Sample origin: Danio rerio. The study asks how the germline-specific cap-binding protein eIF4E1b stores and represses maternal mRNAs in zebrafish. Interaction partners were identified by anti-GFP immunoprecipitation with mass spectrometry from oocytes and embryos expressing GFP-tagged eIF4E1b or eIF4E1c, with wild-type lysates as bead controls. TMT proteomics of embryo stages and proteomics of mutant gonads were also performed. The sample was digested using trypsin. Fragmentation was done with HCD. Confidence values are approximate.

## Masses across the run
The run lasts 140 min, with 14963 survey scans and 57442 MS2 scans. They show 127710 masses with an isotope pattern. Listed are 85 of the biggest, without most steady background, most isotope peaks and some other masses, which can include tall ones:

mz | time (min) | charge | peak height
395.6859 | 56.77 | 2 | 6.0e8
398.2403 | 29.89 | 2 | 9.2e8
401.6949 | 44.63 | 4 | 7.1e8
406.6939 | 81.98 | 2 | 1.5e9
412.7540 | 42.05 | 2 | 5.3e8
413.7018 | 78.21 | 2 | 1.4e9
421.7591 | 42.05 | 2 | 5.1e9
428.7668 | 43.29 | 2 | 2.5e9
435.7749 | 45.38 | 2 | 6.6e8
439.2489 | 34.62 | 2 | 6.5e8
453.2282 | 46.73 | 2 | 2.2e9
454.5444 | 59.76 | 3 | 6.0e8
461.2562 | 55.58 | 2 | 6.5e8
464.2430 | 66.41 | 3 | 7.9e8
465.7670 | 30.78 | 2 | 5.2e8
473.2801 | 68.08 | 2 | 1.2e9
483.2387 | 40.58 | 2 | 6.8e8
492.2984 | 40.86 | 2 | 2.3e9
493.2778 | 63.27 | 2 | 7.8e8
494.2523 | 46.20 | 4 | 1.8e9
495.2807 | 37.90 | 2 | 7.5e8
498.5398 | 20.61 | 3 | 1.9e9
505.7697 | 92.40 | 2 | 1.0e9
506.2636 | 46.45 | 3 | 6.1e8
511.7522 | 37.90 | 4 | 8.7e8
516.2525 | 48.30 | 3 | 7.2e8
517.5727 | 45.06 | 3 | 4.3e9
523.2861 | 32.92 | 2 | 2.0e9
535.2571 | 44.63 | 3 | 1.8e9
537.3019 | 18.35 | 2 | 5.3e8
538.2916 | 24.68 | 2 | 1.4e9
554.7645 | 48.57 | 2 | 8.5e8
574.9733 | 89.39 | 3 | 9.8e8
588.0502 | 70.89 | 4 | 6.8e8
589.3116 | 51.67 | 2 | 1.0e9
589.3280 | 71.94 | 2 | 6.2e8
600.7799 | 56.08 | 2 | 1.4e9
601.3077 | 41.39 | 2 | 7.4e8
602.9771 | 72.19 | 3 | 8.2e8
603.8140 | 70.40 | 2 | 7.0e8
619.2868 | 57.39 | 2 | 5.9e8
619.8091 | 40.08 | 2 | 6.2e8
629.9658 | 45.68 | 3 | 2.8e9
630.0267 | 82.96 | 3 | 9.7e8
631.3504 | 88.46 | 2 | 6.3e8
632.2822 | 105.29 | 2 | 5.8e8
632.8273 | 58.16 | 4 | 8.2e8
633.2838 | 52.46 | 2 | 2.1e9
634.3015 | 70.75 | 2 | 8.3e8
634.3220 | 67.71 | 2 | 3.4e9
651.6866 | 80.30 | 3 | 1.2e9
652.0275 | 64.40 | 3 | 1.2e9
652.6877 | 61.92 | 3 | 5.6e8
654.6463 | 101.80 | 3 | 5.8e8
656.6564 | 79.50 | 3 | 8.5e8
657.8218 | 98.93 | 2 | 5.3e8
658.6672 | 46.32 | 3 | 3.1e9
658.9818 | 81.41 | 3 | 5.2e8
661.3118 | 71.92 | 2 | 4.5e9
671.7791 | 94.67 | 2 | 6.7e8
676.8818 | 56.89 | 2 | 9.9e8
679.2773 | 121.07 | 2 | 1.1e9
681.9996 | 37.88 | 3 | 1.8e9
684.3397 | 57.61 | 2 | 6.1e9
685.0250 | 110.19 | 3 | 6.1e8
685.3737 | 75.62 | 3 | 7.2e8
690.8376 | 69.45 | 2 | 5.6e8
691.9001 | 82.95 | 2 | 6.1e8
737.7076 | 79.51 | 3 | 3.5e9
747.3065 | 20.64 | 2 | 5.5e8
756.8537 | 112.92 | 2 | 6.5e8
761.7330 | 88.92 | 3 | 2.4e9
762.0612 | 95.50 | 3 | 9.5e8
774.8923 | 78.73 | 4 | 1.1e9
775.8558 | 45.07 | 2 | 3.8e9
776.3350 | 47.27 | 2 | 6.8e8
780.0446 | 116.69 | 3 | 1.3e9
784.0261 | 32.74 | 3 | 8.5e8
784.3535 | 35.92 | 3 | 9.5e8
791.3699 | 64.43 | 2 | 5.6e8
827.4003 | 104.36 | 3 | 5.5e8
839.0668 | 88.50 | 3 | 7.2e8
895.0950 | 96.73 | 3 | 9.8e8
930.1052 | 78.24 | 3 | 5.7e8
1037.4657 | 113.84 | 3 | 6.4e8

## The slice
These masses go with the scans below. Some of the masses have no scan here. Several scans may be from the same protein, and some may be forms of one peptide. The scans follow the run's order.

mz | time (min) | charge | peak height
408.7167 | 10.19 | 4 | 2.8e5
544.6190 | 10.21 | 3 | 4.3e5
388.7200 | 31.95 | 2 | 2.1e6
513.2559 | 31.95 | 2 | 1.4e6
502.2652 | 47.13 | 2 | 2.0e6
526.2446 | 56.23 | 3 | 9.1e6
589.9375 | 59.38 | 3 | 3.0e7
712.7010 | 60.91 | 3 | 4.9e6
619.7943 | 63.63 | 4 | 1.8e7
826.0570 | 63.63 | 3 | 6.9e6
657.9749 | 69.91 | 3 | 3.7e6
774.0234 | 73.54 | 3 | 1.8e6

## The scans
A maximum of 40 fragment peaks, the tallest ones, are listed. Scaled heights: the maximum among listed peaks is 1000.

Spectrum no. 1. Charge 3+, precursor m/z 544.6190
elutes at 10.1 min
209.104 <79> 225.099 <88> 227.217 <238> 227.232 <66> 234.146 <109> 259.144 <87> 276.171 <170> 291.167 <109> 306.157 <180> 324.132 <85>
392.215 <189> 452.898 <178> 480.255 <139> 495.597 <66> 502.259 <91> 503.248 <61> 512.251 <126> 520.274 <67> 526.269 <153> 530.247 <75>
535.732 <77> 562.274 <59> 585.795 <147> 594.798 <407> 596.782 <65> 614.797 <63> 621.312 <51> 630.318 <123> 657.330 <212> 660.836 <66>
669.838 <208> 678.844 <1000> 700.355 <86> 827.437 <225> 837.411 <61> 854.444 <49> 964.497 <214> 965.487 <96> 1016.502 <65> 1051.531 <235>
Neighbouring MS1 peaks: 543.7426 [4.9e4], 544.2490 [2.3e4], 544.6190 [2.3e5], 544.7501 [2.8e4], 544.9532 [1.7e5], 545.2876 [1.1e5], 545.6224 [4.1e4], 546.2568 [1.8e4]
Shortlist:
* FKPAHSHGLHQTGSK (firm, 99%)
Protein: a variant or close relative of Wu:fi42e03 (wu:fi42e03, F1QPC7)
Annotated peaks: y2 +SK = 234.15, y3 +G = 291.17, y4 +T = 392.22, y5 +Q = 520.27, y6 +H = 657.33, y8 +GL = 827.44, y9 +H = 964.50, y10 +S = 1051.53, y10++ = 526.27, y11++ +H = 594.80, y12++ +A = 630.32, y13++ +P = 678.84, y13+++ = 452.90, y14+++ +K = 495.60, b2 +FK = 276.17, y5-H2O = 502.26, y5-NH3 = 503.25, y11-H2O++ = 585.80, y12-H2O++ = 621.31, y13-H2O++ = 669.84, b2-NH3 = 259.14, internal AH = 209.10, internal HS = 225.10, internal PAH = 306.16, internal LHQT = 480.26, internal PAHSH = 530.25

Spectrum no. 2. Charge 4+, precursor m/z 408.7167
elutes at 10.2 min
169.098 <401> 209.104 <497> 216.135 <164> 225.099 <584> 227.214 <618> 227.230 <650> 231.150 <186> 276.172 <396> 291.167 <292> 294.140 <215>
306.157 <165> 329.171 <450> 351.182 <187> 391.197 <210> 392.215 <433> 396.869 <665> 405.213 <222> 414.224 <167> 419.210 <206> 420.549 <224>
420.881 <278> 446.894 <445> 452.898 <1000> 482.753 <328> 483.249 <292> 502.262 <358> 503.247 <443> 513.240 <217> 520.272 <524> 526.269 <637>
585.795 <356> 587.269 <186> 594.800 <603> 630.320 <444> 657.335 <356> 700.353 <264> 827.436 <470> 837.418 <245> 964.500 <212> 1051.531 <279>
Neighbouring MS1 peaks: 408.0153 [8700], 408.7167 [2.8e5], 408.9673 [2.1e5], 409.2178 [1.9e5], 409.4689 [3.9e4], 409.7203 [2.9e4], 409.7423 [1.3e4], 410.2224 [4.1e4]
The same neutral mass as scan 1, at another charge and at about the same time. Recurring here: that scan's y6, y8, y9, y10, y10++, y11++, y12++ and y13+++.
Shortlist:
* FKPAHSHGLHQTGSK (firm, 99%)
Protein: a variant or close relative of Wu:fi42e03 (wu:fi42e03, F1QPC7)
Annotated peaks: y3 +GSK = 291.17, y4 +T = 392.22, y5 +Q = 520.27, y6 +H = 657.34, y6++ = 329.17, y8 +GL = 827.44, y8++ = 414.22, y9 +H = 964.50, y9++ = 482.75, y10 +S = 1051.53, y10++ = 526.27, y10+++ = 351.18, y11++ +H = 594.80, y11+++ = 396.87, y12++ +A = 630.32, y12+++ = 420.55, y13+++ +P = 452.90, b2 +FK = 276.17, y2-H2O = 216.14, y5-H2O = 502.26, y5-NH3 = 503.25, y11-H2O++ = 585.80, internal PA = 169.10, internal AH = 209.10, internal HS = 225.10, internal PAH = 306.16, internal PAHSHG = 587.27, y12+++ 13C = 420.88

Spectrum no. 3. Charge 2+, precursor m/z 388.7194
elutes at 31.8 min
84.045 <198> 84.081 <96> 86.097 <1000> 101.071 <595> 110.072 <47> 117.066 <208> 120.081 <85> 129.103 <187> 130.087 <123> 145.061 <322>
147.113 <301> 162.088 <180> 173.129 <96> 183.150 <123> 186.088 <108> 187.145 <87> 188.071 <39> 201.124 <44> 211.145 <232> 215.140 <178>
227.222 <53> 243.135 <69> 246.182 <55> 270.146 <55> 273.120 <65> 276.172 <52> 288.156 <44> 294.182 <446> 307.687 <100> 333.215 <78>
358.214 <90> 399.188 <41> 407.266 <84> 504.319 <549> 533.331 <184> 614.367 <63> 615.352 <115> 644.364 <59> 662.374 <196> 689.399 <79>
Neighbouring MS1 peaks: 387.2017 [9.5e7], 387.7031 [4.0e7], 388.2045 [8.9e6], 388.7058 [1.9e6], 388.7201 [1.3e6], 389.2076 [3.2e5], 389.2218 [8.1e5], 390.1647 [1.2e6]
Shortlist:
* SGQPLFK (firm, 99%)
Protein: a variant or close relative of Wu:fi42e03 (wu:fi42e03, F1QPC7)
Annotated peaks: y1 +K = 147.11, y2 +F = 294.18, y3 +L = 407.27, y4 +P = 504.32, y6 +GQ = 689.40, b2 +SG = 145.06, b3 +Q = 273.12, y1-H2O = 129.10, y1-NH3 = 130.09, y2-H2O = 276.17, y5-NH3 = 615.35, a2 = 117.07, internal PL-CO = 183.15, internal GQ = 186.09, internal PL = 211.15, internal PLF = 358.21, imm(Q-NH3) = 84.05, imm(K-NH3) = 84.08, imm(L/I) = 86.10, imm(Q) = 101.07, imm(F) = 120.08

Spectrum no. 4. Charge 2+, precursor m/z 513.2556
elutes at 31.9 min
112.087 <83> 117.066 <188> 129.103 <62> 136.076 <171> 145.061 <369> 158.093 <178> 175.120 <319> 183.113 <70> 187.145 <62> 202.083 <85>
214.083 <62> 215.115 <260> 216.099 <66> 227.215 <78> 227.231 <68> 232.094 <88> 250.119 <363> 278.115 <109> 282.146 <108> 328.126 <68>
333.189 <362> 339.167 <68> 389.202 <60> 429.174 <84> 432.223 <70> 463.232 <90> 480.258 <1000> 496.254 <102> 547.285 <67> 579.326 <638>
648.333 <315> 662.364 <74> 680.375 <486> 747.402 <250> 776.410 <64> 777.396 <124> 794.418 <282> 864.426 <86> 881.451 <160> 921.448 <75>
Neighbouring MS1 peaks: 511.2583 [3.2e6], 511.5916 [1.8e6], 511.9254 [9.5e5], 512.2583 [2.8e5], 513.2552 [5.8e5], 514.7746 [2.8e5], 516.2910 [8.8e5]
Shortlist:
* SGSNTVFGTR (firm, 99%)
Protein: Wu:fi42e03 (wu:fi42e03, F1QPC7)
Annotated peaks: y1 +R = 175.12, y3 +GT = 333.19, y4 +F = 480.26, y5 +V = 579.33, y6 +T = 680.38, y7 +N = 794.42, y8 +S = 881.45, b2 +SG = 145.06, b3 +S = 232.09, y1-NH3 = 158.09, y4-NH3 = 463.23, y6-H2O = 662.36, y7-H2O = 776.41, y7-NH3 = 777.40, y7-NH3++ = 389.20, y8-NH3 = 864.43, y8-H2O++ = 432.22, y9-NH3 = 921.45, b3-H2O = 214.08, b4-H2O = 328.13, b5-H2O = 429.17, a2 = 117.07, internal SN = 202.08, internal NT = 216.10, imm(R-NH3) = 112.09

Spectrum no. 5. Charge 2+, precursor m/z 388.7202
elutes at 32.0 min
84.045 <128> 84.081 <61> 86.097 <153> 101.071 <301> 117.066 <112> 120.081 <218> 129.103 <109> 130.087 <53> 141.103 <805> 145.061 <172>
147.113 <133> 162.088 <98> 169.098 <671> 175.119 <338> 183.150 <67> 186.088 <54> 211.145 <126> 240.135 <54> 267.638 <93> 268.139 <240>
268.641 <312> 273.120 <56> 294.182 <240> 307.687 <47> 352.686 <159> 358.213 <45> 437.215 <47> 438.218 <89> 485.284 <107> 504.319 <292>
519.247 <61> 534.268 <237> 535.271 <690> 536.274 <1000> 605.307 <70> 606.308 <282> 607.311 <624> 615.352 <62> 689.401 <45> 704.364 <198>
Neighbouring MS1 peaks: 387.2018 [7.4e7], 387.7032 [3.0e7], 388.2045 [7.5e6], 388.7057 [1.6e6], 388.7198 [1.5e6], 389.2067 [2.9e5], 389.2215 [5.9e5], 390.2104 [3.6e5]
Same precursor as scan 3 and at about the same time. The peaks in common include scan 3's b2, b3, y1, y2, y4 and y6.
Shortlist:
* SGQPLFK (firm, 99%)
Protein: a variant or close relative of Wu:fi42e03 (wu:fi42e03, F1QPC7)
Annotated peaks: y1 +K = 147.11, y2 +F = 294.18, y4 +PL = 504.32, y6 +GQ = 689.40, b2 +SG = 145.06, b3 +Q = 273.12, y1-H2O = 129.10, y1-NH3 = 130.09, y5-NH3 = 615.35, a2 = 117.07, imm(Q-NH3) = 84.05, imm(K-NH3) = 84.08, imm(L/I) = 86.10, imm(Q) = 101.07, imm(F) = 120.08

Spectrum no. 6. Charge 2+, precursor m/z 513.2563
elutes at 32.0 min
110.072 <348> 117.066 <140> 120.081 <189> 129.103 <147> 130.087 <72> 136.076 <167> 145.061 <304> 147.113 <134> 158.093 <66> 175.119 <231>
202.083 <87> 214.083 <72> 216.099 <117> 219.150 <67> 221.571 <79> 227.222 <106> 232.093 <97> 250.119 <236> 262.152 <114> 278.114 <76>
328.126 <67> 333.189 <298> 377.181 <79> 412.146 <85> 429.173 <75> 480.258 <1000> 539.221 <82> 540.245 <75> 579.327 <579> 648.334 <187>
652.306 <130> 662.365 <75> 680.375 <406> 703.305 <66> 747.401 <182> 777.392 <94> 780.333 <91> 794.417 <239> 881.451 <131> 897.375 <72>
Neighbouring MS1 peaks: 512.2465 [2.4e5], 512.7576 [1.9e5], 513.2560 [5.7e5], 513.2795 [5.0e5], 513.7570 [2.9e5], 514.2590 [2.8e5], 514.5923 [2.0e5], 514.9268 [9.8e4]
The same precursor as scan 4 and at about the same time. Recurring here: that scan's b3, y1, y3, y4, y5, y6, y7 and y8.
Shortlist:
* SGSNTVFGTR (firm, 99%)
Protein: Wu:fi42e03 (wu:fi42e03, F1QPC7)
Annotated peaks: y1 +R = 175.12, y3 +GT = 333.19, y4 +F = 480.26, y5 +V = 579.33, y6 +T = 680.38, y7 +N = 794.42, y8 +S = 881.45, b2 +SG = 145.06, b3 +S = 232.09, y1-NH3 = 158.09, y6-H2O = 662.37, y7-NH3 = 777.39, b3-H2O = 214.08, b4-H2O = 328.13, b5-H2O = 429.17, a2 = 117.07, internal SN = 202.08, internal NT = 216.10, imm(F) = 120.08

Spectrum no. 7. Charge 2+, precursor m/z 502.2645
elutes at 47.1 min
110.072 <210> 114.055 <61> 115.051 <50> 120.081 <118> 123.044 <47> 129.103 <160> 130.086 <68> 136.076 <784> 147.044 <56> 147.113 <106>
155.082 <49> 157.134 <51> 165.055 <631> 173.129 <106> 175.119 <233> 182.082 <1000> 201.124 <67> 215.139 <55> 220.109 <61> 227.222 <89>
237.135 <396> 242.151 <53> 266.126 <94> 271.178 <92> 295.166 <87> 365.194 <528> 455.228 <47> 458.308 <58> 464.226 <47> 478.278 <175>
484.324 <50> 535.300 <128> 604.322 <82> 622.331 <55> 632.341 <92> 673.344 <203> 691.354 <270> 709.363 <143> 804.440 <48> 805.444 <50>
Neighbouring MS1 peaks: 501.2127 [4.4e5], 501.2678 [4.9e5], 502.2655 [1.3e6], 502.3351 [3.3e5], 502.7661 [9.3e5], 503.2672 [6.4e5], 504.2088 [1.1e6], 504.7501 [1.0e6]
Shortlist:
* VHQIGSSLY (firm, 99%)
Protein: Wu:fi42e03 (wu:fi42e03, F1QPC7)
Annotated peaks: y1 +Y = 182.08, y2 +L = 295.17, b2 +VH = 237.14, b3 +Q = 365.19, b4 +I = 478.28, b5 +G = 535.30, b6 +S = 622.33, b7 +S = 709.36, b6-H2O = 604.32, b7-H2O = 691.35, b8-H2O = 804.44, internal SL-CO = 173.13, internal SL = 201.12, internal QI = 242.15, internal HQ = 266.13, imm(H) = 110.07, imm(Y) = 136.08, b8-H2O 13C = 805.44

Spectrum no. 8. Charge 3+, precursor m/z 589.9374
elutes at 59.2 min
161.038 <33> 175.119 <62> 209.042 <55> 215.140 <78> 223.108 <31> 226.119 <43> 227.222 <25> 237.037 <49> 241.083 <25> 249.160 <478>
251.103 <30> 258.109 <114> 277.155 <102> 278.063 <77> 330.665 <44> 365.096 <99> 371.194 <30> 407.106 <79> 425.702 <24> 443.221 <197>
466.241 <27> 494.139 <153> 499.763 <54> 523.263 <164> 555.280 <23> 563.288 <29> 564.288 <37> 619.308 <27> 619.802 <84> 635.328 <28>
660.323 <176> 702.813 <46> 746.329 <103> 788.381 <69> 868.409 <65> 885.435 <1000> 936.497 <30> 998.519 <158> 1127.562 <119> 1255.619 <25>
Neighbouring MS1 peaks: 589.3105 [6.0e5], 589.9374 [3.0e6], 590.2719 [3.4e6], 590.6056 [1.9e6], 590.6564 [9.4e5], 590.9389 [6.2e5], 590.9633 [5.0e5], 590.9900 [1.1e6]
Shortlist:
* LYSC[+45.9877]QELPQHGYQR (good, 90%)
Protein: Wu:fi42e03 (wu:fi42e03, F1QPC7)
Annotated peaks: y1 +R = 175.12, y3 +YQ = 466.24, y4 +G = 523.26, y5 +H = 660.32, y5++ = 330.67, y6 +Q = 788.38, y7 +P = 885.44, y7++ = 443.22, y8 +L = 998.52, y8++ = 499.76, y9 +E = 1127.56, y9++ = 564.29, y10 +Q = 1255.62, y11++ +C[+45.9877] = 702.81, y12++ +S = 746.33, b2 +LY = 277.16, y7-NH3 = 868.41, y9-H2O++ = 555.28, y10-H2O++ = 619.31, y10-NH3++ = 619.80, a2 = 249.16, internal SC[+45.9877]-CO = 209.04, internal YS-CO = 223.11, internal PQ = 226.12, internal SC[+45.9877] = 237.04, internal YS = 251.10, internal QE = 258.11, internal C[+45.9877]Q = 278.06, internal SC[+45.9877]Q = 365.10, internal QEL = 371.19, internal C[+45.9877]QE = 407.11, internal SC[+45.9877]QE = 494.14

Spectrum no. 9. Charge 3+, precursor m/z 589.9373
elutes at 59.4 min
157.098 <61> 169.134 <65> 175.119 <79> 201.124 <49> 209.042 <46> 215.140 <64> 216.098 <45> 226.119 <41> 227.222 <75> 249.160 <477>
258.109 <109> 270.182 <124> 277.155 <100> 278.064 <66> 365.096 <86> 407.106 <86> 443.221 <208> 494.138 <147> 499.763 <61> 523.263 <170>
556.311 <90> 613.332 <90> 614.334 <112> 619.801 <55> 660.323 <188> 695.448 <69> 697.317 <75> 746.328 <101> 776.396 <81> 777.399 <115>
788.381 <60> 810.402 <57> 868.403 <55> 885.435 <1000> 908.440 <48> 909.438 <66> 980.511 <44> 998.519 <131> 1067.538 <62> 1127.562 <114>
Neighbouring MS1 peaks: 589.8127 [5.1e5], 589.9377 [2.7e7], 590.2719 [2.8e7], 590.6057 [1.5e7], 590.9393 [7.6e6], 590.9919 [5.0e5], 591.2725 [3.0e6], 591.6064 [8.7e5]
The same precursor as scan 8 and at about the same time. Shared peaks include that scan's y5, y6, y7, y7++, y8, y8++, y9 and y12++.
Shortlist:
* LYSC[+45.9877]QELPQHGYQR (good, 90%)
Protein: Wu:fi42e03 (wu:fi42e03, F1QPC7)
Annotated peaks: y1 +R = 175.12, y4 +GYQ = 523.26, y5 +H = 660.32, y6 +Q = 788.38, y7 +P = 885.44, y7++ = 443.22, y8 +L = 998.52, y8++ = 499.76, y9 +E = 1127.56, y12++ +SC[+45.9877]Q = 746.33, b2 +LY = 277.16, y7-NH3 = 868.40, y10-NH3++ = 619.80, a2 = 249.16, internal PQ = 226.12, internal QE = 258.11, internal C[+45.9877]Q = 278.06, internal SC[+45.9877]Q = 365.10, internal C[+45.9877]QE = 407.11, internal SC[+45.9877]QE = 494.14
Likely also present: ISGLIYEETR, charge 2, m/z 590.82; its peaks: b2 = 201.12, y5 = 697.32, y6 = 810.40, y8 = 980.51, y9 = 1067.54

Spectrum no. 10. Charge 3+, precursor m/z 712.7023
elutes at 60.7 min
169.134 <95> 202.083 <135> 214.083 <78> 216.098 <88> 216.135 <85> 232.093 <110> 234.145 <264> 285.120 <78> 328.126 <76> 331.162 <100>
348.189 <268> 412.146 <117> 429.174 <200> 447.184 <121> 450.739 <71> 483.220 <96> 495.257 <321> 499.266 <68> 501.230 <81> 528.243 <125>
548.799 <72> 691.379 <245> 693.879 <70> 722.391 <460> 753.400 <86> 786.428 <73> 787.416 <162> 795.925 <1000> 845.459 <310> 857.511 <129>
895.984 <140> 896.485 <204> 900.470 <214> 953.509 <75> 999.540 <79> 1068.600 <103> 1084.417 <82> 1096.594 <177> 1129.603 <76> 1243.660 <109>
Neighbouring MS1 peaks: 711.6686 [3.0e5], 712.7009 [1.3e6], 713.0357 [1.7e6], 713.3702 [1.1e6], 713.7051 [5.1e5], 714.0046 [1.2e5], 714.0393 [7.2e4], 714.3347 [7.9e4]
Shortlist:
* SGSNTVFGTRPVQNPVFNSK (firm, 99%)
Protein: Wu:fi42e03 (wu:fi42e03, F1QPC7)
Annotated peaks: y2 +SK = 234.15, y3 +N = 348.19, y4 +F = 495.26, y6 +PV = 691.38, y10 = 1129.60, y12++ +TR = 693.88, y13++ +G = 722.39, y14++ +F = 795.93, y15++ +V = 845.46, y16++ +T = 895.98, b3 +SGS = 232.09, b5 +NT = 447.18, y2-H2O = 216.14, y3-NH3 = 331.16, y7-H2O = 787.42, b3-H2O = 214.08, b4-H2O = 328.13, b5-H2O = 429.17, b6-H2O = 528.24, internal SN = 202.08, internal NT = 216.10, y16++ 13C = 896.49

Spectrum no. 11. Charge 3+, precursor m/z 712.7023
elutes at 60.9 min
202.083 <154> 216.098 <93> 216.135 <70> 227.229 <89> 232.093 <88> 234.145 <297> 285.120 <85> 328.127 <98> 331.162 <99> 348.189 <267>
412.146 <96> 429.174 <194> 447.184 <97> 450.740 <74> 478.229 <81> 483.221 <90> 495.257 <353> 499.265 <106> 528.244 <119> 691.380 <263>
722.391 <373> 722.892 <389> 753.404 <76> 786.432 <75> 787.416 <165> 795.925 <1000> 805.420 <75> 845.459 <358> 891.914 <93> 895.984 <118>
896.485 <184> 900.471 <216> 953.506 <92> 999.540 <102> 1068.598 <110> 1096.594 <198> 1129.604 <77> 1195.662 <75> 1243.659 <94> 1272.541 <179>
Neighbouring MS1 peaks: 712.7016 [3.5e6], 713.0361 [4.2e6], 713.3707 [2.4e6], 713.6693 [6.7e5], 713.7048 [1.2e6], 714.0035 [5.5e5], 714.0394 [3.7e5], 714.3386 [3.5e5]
Same precursor as scan 10 and at about the same time. Recurring here: that scan's y3, y4, y6, y10, y13++, y14++, y15++ and y16++.
Shortlist:
* SGSNTVFGTRPVQNPVFNSK (firm, 99%)
Protein: Wu:fi42e03 (wu:fi42e03, F1QPC7)
Annotated peaks: y2 +SK = 234.15, y3 +N = 348.19, y4 +F = 495.26, y6 +PV = 691.38, y7 +N = 805.42, y10 +PVQ = 1129.60, y13++ +GTR = 722.39, y14++ +F = 795.93, y15++ +V = 845.46, y16++ +T = 895.98, b3 +SGS = 232.09, b5 +NT = 447.18, y2-H2O = 216.14, y3-NH3 = 331.16, y4-NH3 = 478.23, y7-H2O = 787.42, b4-H2O = 328.13, b5-H2O = 429.17, b6-H2O = 528.24, internal SN = 202.08, internal NT = 216.10, y13++ 13C = 722.89, y16++ 13C = 896.49

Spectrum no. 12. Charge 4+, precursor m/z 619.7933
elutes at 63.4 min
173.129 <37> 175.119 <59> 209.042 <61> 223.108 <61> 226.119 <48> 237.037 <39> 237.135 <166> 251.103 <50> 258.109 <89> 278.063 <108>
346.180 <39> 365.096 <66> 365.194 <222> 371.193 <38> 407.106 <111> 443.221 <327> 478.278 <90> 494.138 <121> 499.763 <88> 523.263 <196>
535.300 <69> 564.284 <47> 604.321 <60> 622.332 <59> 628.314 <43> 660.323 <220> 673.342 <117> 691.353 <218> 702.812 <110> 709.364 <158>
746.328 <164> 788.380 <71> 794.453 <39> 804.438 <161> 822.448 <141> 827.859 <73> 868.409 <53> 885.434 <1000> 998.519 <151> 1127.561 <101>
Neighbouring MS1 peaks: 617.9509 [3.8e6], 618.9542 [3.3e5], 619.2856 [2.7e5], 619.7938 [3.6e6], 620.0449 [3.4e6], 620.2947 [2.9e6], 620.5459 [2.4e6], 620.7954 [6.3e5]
Relative to scan 8, this peptide measures about 708.35 Da heavier. Shared peaks include scan 8's y7, y7++, y8, y8++, y9, y9++, y11++ and y12++.
Shortlist:
* VHQIGSSLYSC[+45.9877]QELPQHGYQR (good, 90%)
Protein: Wu:fi42e03 (wu:fi42e03, F1QPC7)
Annotated peaks: y1 +R = 175.12, y4 +GYQ = 523.26, y5 +H = 660.32, y6 +Q = 788.38, y7 +P = 885.43, y7++ = 443.22, y8 +L = 998.52, y8++ = 499.76, y9 +E = 1127.56, y9++ = 564.28, y10++ +Q = 628.31, y11++ +C[+45.9877] = 702.81, y12++ +S = 746.33, y13++ +Y = 827.86, b2 +VH = 237.14, b3 +Q = 365.19, b4 +I = 478.28, b5 +G = 535.30, b6 +S = 622.33, b7 +S = 709.36, b8 +L = 822.45, y7-NH3 = 868.41, b6-H2O = 604.32, b7-H2O = 691.35, b7-H2O++ = 346.18, b8-H2O = 804.44, a8 = 794.45, internal SC[+45.9877]-CO = 209.04, internal YS-CO = 223.11, internal PQ = 226.12, internal SC[+45.9877] = 237.04, internal YS = 251.10, internal QE = 258.11, internal C[+45.9877]Q = 278.06, internal SC[+45.9877]Q = 365.10, internal QEL = 371.19, internal C[+45.9877]QE = 407.11, internal SC[+45.9877]QE = 494.14

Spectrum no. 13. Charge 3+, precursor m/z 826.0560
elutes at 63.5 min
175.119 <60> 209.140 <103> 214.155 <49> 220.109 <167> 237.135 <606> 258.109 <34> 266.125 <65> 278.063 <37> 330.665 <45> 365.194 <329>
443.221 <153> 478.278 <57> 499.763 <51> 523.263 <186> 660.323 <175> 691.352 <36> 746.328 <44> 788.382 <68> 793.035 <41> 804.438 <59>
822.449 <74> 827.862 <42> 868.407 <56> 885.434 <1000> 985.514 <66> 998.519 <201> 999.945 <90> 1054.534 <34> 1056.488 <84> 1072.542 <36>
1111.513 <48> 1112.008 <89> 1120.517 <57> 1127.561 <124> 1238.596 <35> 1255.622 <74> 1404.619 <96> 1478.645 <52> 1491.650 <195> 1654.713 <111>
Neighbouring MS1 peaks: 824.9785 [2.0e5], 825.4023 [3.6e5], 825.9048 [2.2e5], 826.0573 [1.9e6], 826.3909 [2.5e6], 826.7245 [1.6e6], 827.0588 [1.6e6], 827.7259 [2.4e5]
The same neutral mass as scan 12, at another charge and at about the same time. Recurring here: that scan's y6, y7, y7++, y8, y8++, y9, y12++ and y13++.
Shortlist:
* VHQIGSSLYSC[+45.9877]QELPQHGYQR (good, 90%)
Protein: Wu:fi42e03 (wu:fi42e03, F1QPC7)
Annotated peaks: y1 +R = 175.12, y4 +GYQ = 523.26, y5 +H = 660.32, y5++ = 330.67, y6 +Q = 788.38, y7 +P = 885.43, y7++ = 443.22, y8 +L = 998.52, y8++ = 499.76, y9 +E = 1127.56, y10 +Q = 1255.62, y11 +C[+45.9877] = 1404.62, y12 +S = 1491.65, y12++ = 746.33, y13 +Y = 1654.71, y13++ = 827.86, y17++ = 999.95, y18++ +I = 1056.49, y19++ +Q = 1120.52, y20+++ +H = 793.04, b2 +VH = 237.14, b3 +Q = 365.19, b4 +I = 478.28, b8 = 822.45, b9 +Y = 985.51, b10 +S = 1072.54, b13 +C[+45.9877]QE = 1478.65, y7-NH3 = 868.41, y10-NH3 = 1238.60, y19-H2O++ = 1111.51, y19-NH3++ = 1112.01, b7-H2O = 691.35, b8-H2O = 804.44, b10-H2O = 1054.53, a2 = 209.14, internal QE = 258.11, internal HQ = 266.13, internal C[+45.9877]Q = 278.06

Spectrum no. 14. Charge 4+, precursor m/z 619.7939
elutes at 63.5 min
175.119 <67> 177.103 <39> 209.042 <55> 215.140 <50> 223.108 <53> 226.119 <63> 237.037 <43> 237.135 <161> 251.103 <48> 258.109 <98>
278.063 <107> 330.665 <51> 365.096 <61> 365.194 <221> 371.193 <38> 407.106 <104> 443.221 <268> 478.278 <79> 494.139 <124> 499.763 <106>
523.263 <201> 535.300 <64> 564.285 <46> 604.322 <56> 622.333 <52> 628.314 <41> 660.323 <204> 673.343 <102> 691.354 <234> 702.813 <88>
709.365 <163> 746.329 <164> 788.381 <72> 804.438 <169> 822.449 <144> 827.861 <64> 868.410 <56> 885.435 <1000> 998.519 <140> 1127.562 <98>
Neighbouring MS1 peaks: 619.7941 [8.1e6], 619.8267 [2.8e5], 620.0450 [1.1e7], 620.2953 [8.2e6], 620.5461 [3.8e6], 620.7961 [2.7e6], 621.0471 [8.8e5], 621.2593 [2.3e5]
Same neutral mass as scan 13, at another charge and at about the same time. The peaks in common include scan 13's y6, y7, y7++, y8, y8++, y9, y12++ and y13++.
Shortlist:
* VHQIGSSLYSC[+45.9877]QELPQHGYQR (good, 90%)
Protein: Wu:fi42e03 (wu:fi42e03, F1QPC7)
Annotated peaks: y1 +R = 175.12, y4 +GYQ = 523.26, y5 +H = 660.32, y5++ = 330.67, y6 +Q = 788.38, y7 +P = 885.44, y7++ = 443.22, y8 +L = 998.52, y8++ = 499.76, y9 +E = 1127.56, y9++ = 564.29, y10++ +Q = 628.31, y11++ +C[+45.9877] = 702.81, y12++ +S = 746.33, y13++ +Y = 827.86, b2 +VH = 237.14, b3 +Q = 365.19, b4 +I = 478.28, b5 +G = 535.30, b6 +S = 622.33, b7 +S = 709.37, b8 +L = 822.45, y7-NH3 = 868.41, b6-H2O = 604.32, b7-H2O = 691.35, b8-H2O = 804.44, internal SC[+45.9877]-CO = 209.04, internal YS-CO = 223.11, internal PQ = 226.12, internal SC[+45.9877] = 237.04, internal YS = 251.10, internal QE = 258.11, internal C[+45.9877]Q = 278.06, internal SC[+45.9877]Q = 365.10, internal QEL = 371.19, internal C[+45.9877]QE = 407.11, internal SC[+45.9877]QE = 494.14

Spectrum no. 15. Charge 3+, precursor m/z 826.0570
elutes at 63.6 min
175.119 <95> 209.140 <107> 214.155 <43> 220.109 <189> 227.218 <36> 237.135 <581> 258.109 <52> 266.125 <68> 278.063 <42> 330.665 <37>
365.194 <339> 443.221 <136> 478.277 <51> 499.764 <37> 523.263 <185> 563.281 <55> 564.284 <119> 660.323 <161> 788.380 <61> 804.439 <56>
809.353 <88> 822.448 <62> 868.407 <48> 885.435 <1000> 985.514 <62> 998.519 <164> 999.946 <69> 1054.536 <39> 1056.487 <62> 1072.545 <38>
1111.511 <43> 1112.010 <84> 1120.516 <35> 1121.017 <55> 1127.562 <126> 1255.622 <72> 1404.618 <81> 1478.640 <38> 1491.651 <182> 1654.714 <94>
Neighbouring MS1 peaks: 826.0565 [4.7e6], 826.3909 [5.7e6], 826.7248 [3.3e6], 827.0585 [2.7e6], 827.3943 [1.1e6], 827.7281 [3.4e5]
The same neutral mass as scan 14, in a different charge state and at about the same time. Recurring here: that scan's y5++, y6, y7, y7++, y8, y8++, y9 and y9++.
Shortlist:
* VHQIGSSLYSC[+45.9877]QELPQHGYQR (good, 90%)
Protein: Wu:fi42e03 (wu:fi42e03, F1QPC7)
Annotated peaks: y1 +R = 175.12, y4 +GYQ = 523.26, y5 +H = 660.32, y5++ = 330.67, y6 +Q = 788.38, y7 +P = 885.44, y7++ = 443.22, y8 +L = 998.52, y8++ = 499.76, y9 +E = 1127.56, y9++ = 564.28, y10 +Q = 1255.62, y11 +C[+45.9877] = 1404.62, y12 +S = 1491.65, y13 +Y = 1654.71, y17++ = 999.95, y18++ +I = 1056.49, y19++ +Q = 1120.52, b2 +VH = 237.14, b3 +Q = 365.19, b4 +I = 478.28, b8 = 822.45, b9 +Y = 985.51, b10 +S = 1072.55, b13 +C[+45.9877]QE = 1478.64, y7-NH3 = 868.41, y19-H2O++ = 1111.51, y19-NH3++ = 1112.01, b8-H2O = 804.44, b10-H2O = 1054.54, a2 = 209.14, internal QE = 258.11, internal HQ = 266.13, internal C[+45.9877]Q = 278.06, y19++ 13C = 1121.02

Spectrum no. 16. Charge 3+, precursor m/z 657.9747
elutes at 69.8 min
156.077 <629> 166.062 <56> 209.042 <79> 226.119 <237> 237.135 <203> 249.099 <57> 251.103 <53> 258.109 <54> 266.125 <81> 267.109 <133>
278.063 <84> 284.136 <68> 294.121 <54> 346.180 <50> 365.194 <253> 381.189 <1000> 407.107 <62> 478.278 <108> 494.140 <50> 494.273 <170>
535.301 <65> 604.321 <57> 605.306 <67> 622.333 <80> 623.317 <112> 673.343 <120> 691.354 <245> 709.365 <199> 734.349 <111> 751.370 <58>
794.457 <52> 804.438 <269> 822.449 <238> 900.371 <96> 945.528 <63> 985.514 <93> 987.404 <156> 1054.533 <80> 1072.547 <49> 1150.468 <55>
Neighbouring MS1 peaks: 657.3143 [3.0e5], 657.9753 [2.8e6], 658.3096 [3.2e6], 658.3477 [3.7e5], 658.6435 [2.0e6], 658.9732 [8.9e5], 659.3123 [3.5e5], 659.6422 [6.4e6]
Against scan 12, the neutral mass is about 504.24 Da lighter. Shared peaks include scan 12's b2, b3, b4, b5, b6, b7 and b8. Moved by the same mass: scan 12's y5 to 156.08 (y1 here), y6 to 284.14 (y2 here), y7 to 381.19 (y3 here), y8 to 494.27 (y4 here), y9 to 623.32 (y5 here).
Shortlist:
* VHQIGSSLYSC[+45.9877]QELPQH (good, 90%)
Protein: Wu:fi42e03 (wu:fi42e03, F1QPC7)
Annotated peaks: y1 +H = 156.08, y2 +Q = 284.14, y3 +P = 381.19, y4 +L = 494.27, y5 +E = 623.32, y6 +Q = 751.37, y7 +C[+45.9877] = 900.37, y8 +S = 987.40, y9 +Y = 1150.47, b2 +VH = 237.14, b3 +Q = 365.19, b4 +I = 478.28, b5 +G = 535.30, b6 +S = 622.33, b7 +S = 709.37, b8 +L = 822.45, b9 +Y = 985.51, b10 +S = 1072.55, y2-H2O = 266.13, y2-NH3 = 267.11, y6-NH3 = 734.35, b6-H2O = 604.32, b6-NH3 = 605.31, b7-H2O = 691.35, b7-H2O++ = 346.18, b8-H2O = 804.44, b10-H2O = 1054.53, a8 = 794.46, internal PQ = 226.12, internal YS = 251.10, internal QE = 258.11, internal C[+45.9877]Q = 278.06, internal C[+45.9877]QE = 407.11, internal SC[+45.9877]QE = 494.14

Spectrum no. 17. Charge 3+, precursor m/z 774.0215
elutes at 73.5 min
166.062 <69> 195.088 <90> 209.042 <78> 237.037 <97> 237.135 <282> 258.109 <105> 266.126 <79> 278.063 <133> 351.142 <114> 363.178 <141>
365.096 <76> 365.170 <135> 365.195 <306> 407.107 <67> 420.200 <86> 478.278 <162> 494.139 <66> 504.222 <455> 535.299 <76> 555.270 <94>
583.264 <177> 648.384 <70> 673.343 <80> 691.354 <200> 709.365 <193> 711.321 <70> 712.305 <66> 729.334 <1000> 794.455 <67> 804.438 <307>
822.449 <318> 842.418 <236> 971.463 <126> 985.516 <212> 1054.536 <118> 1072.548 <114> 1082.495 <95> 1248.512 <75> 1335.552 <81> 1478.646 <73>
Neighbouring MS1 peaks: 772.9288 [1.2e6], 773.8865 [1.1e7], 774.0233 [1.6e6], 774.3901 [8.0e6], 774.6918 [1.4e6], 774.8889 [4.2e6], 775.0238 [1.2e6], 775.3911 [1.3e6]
Relative to scan 12, the neutral mass is about 156.10 Da lighter. The peaks in common include scan 12's b2, b3, b4, b5, b7 and b8. Moved by the same mass, divided by the ion's charge: scan 12's y5 to 504.22 (y4 here), y7 to 729.33 (y6 here), y7++ to 365.17 (y6++ here), y8 to 842.42 (y7 here), y9 to 971.46 (y8 here).
Shortlist:
* VHQIGSSLYSC[+45.9877]QELPQHGYQ (good, 90%)
Protein: Wu:fi42e03 (wu:fi42e03, F1QPC7)
Annotated peaks: y4 = 504.22, y6 +PQ = 729.33, y6++ = 365.17, y7 +L = 842.42, y8 +E = 971.46, y10 +C[+45.9877]Q = 1248.51, y11 +S = 1335.55, b2 +VH = 237.14, b3 +Q = 365.20, b4 +I = 478.28, b5 +G = 535.30, b7 +SS = 709.37, b8 +L = 822.45, b9 +Y = 985.52, b10 +S = 1072.55, b13 +C[+45.9877]QE = 1478.65, y6-NH3 = 712.31, y9-NH3 = 1082.50, b7-H2O = 691.35, b8-H2O = 804.44, b10-H2O = 1054.54, a8 = 794.46, internal HG = 195.09, internal SC[+45.9877]-CO = 209.04, internal SC[+45.9877] = 237.04, internal QE = 258.11, internal HQ = 266.13, internal C[+45.9877]Q = 278.06, internal PQH = 363.18, internal SC[+45.9877]Q = 365.10, internal C[+45.9877]QE = 407.11, internal PQHG = 420.20, internal SC[+45.9877]QE = 494.14, internal PQHGY = 583.26

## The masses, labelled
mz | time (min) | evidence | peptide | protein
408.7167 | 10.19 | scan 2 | FKPAHSHGLHQTGSK | a variant or close relative of wu:fi42e03
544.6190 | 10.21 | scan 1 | FKPAHSHGLHQTGSK | a variant or close relative of wu:fi42e03
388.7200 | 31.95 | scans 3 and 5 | SGQPLFK | a variant or close relative of wu:fi42e03
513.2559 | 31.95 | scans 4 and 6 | SGSNTVFGTR | wu:fi42e03
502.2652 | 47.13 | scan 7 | VHQIGSSLY | wu:fi42e03
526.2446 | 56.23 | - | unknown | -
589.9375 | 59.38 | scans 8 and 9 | LYSC[+45.9877]QELPQHGYQR | wu:fi42e03
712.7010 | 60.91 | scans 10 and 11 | SGSNTVFGTRPVQNPVFNSK | wu:fi42e03
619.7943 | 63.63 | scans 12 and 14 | VHQIGSSLYSC[+45.9877]QELPQHGYQR | wu:fi42e03
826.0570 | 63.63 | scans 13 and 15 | VHQIGSSLYSC[+45.9877]QELPQHGYQR | wu:fi42e03
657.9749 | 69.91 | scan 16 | VHQIGSSLYSC[+45.9877]QELPQH | wu:fi42e03
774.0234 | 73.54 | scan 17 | VHQIGSSLYSC[+45.9877]QELPQHGYQ | wu:fi42e03

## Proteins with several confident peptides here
- Scans 1, 2, 3, 4, 5, 6, 7, 8, 9, 10, 11, 12, 13, 14, 15, 16 and 17: 9 peptides of Wu:fi42e03 (wu:fi42e03, F1QPC7) or of its close relatives.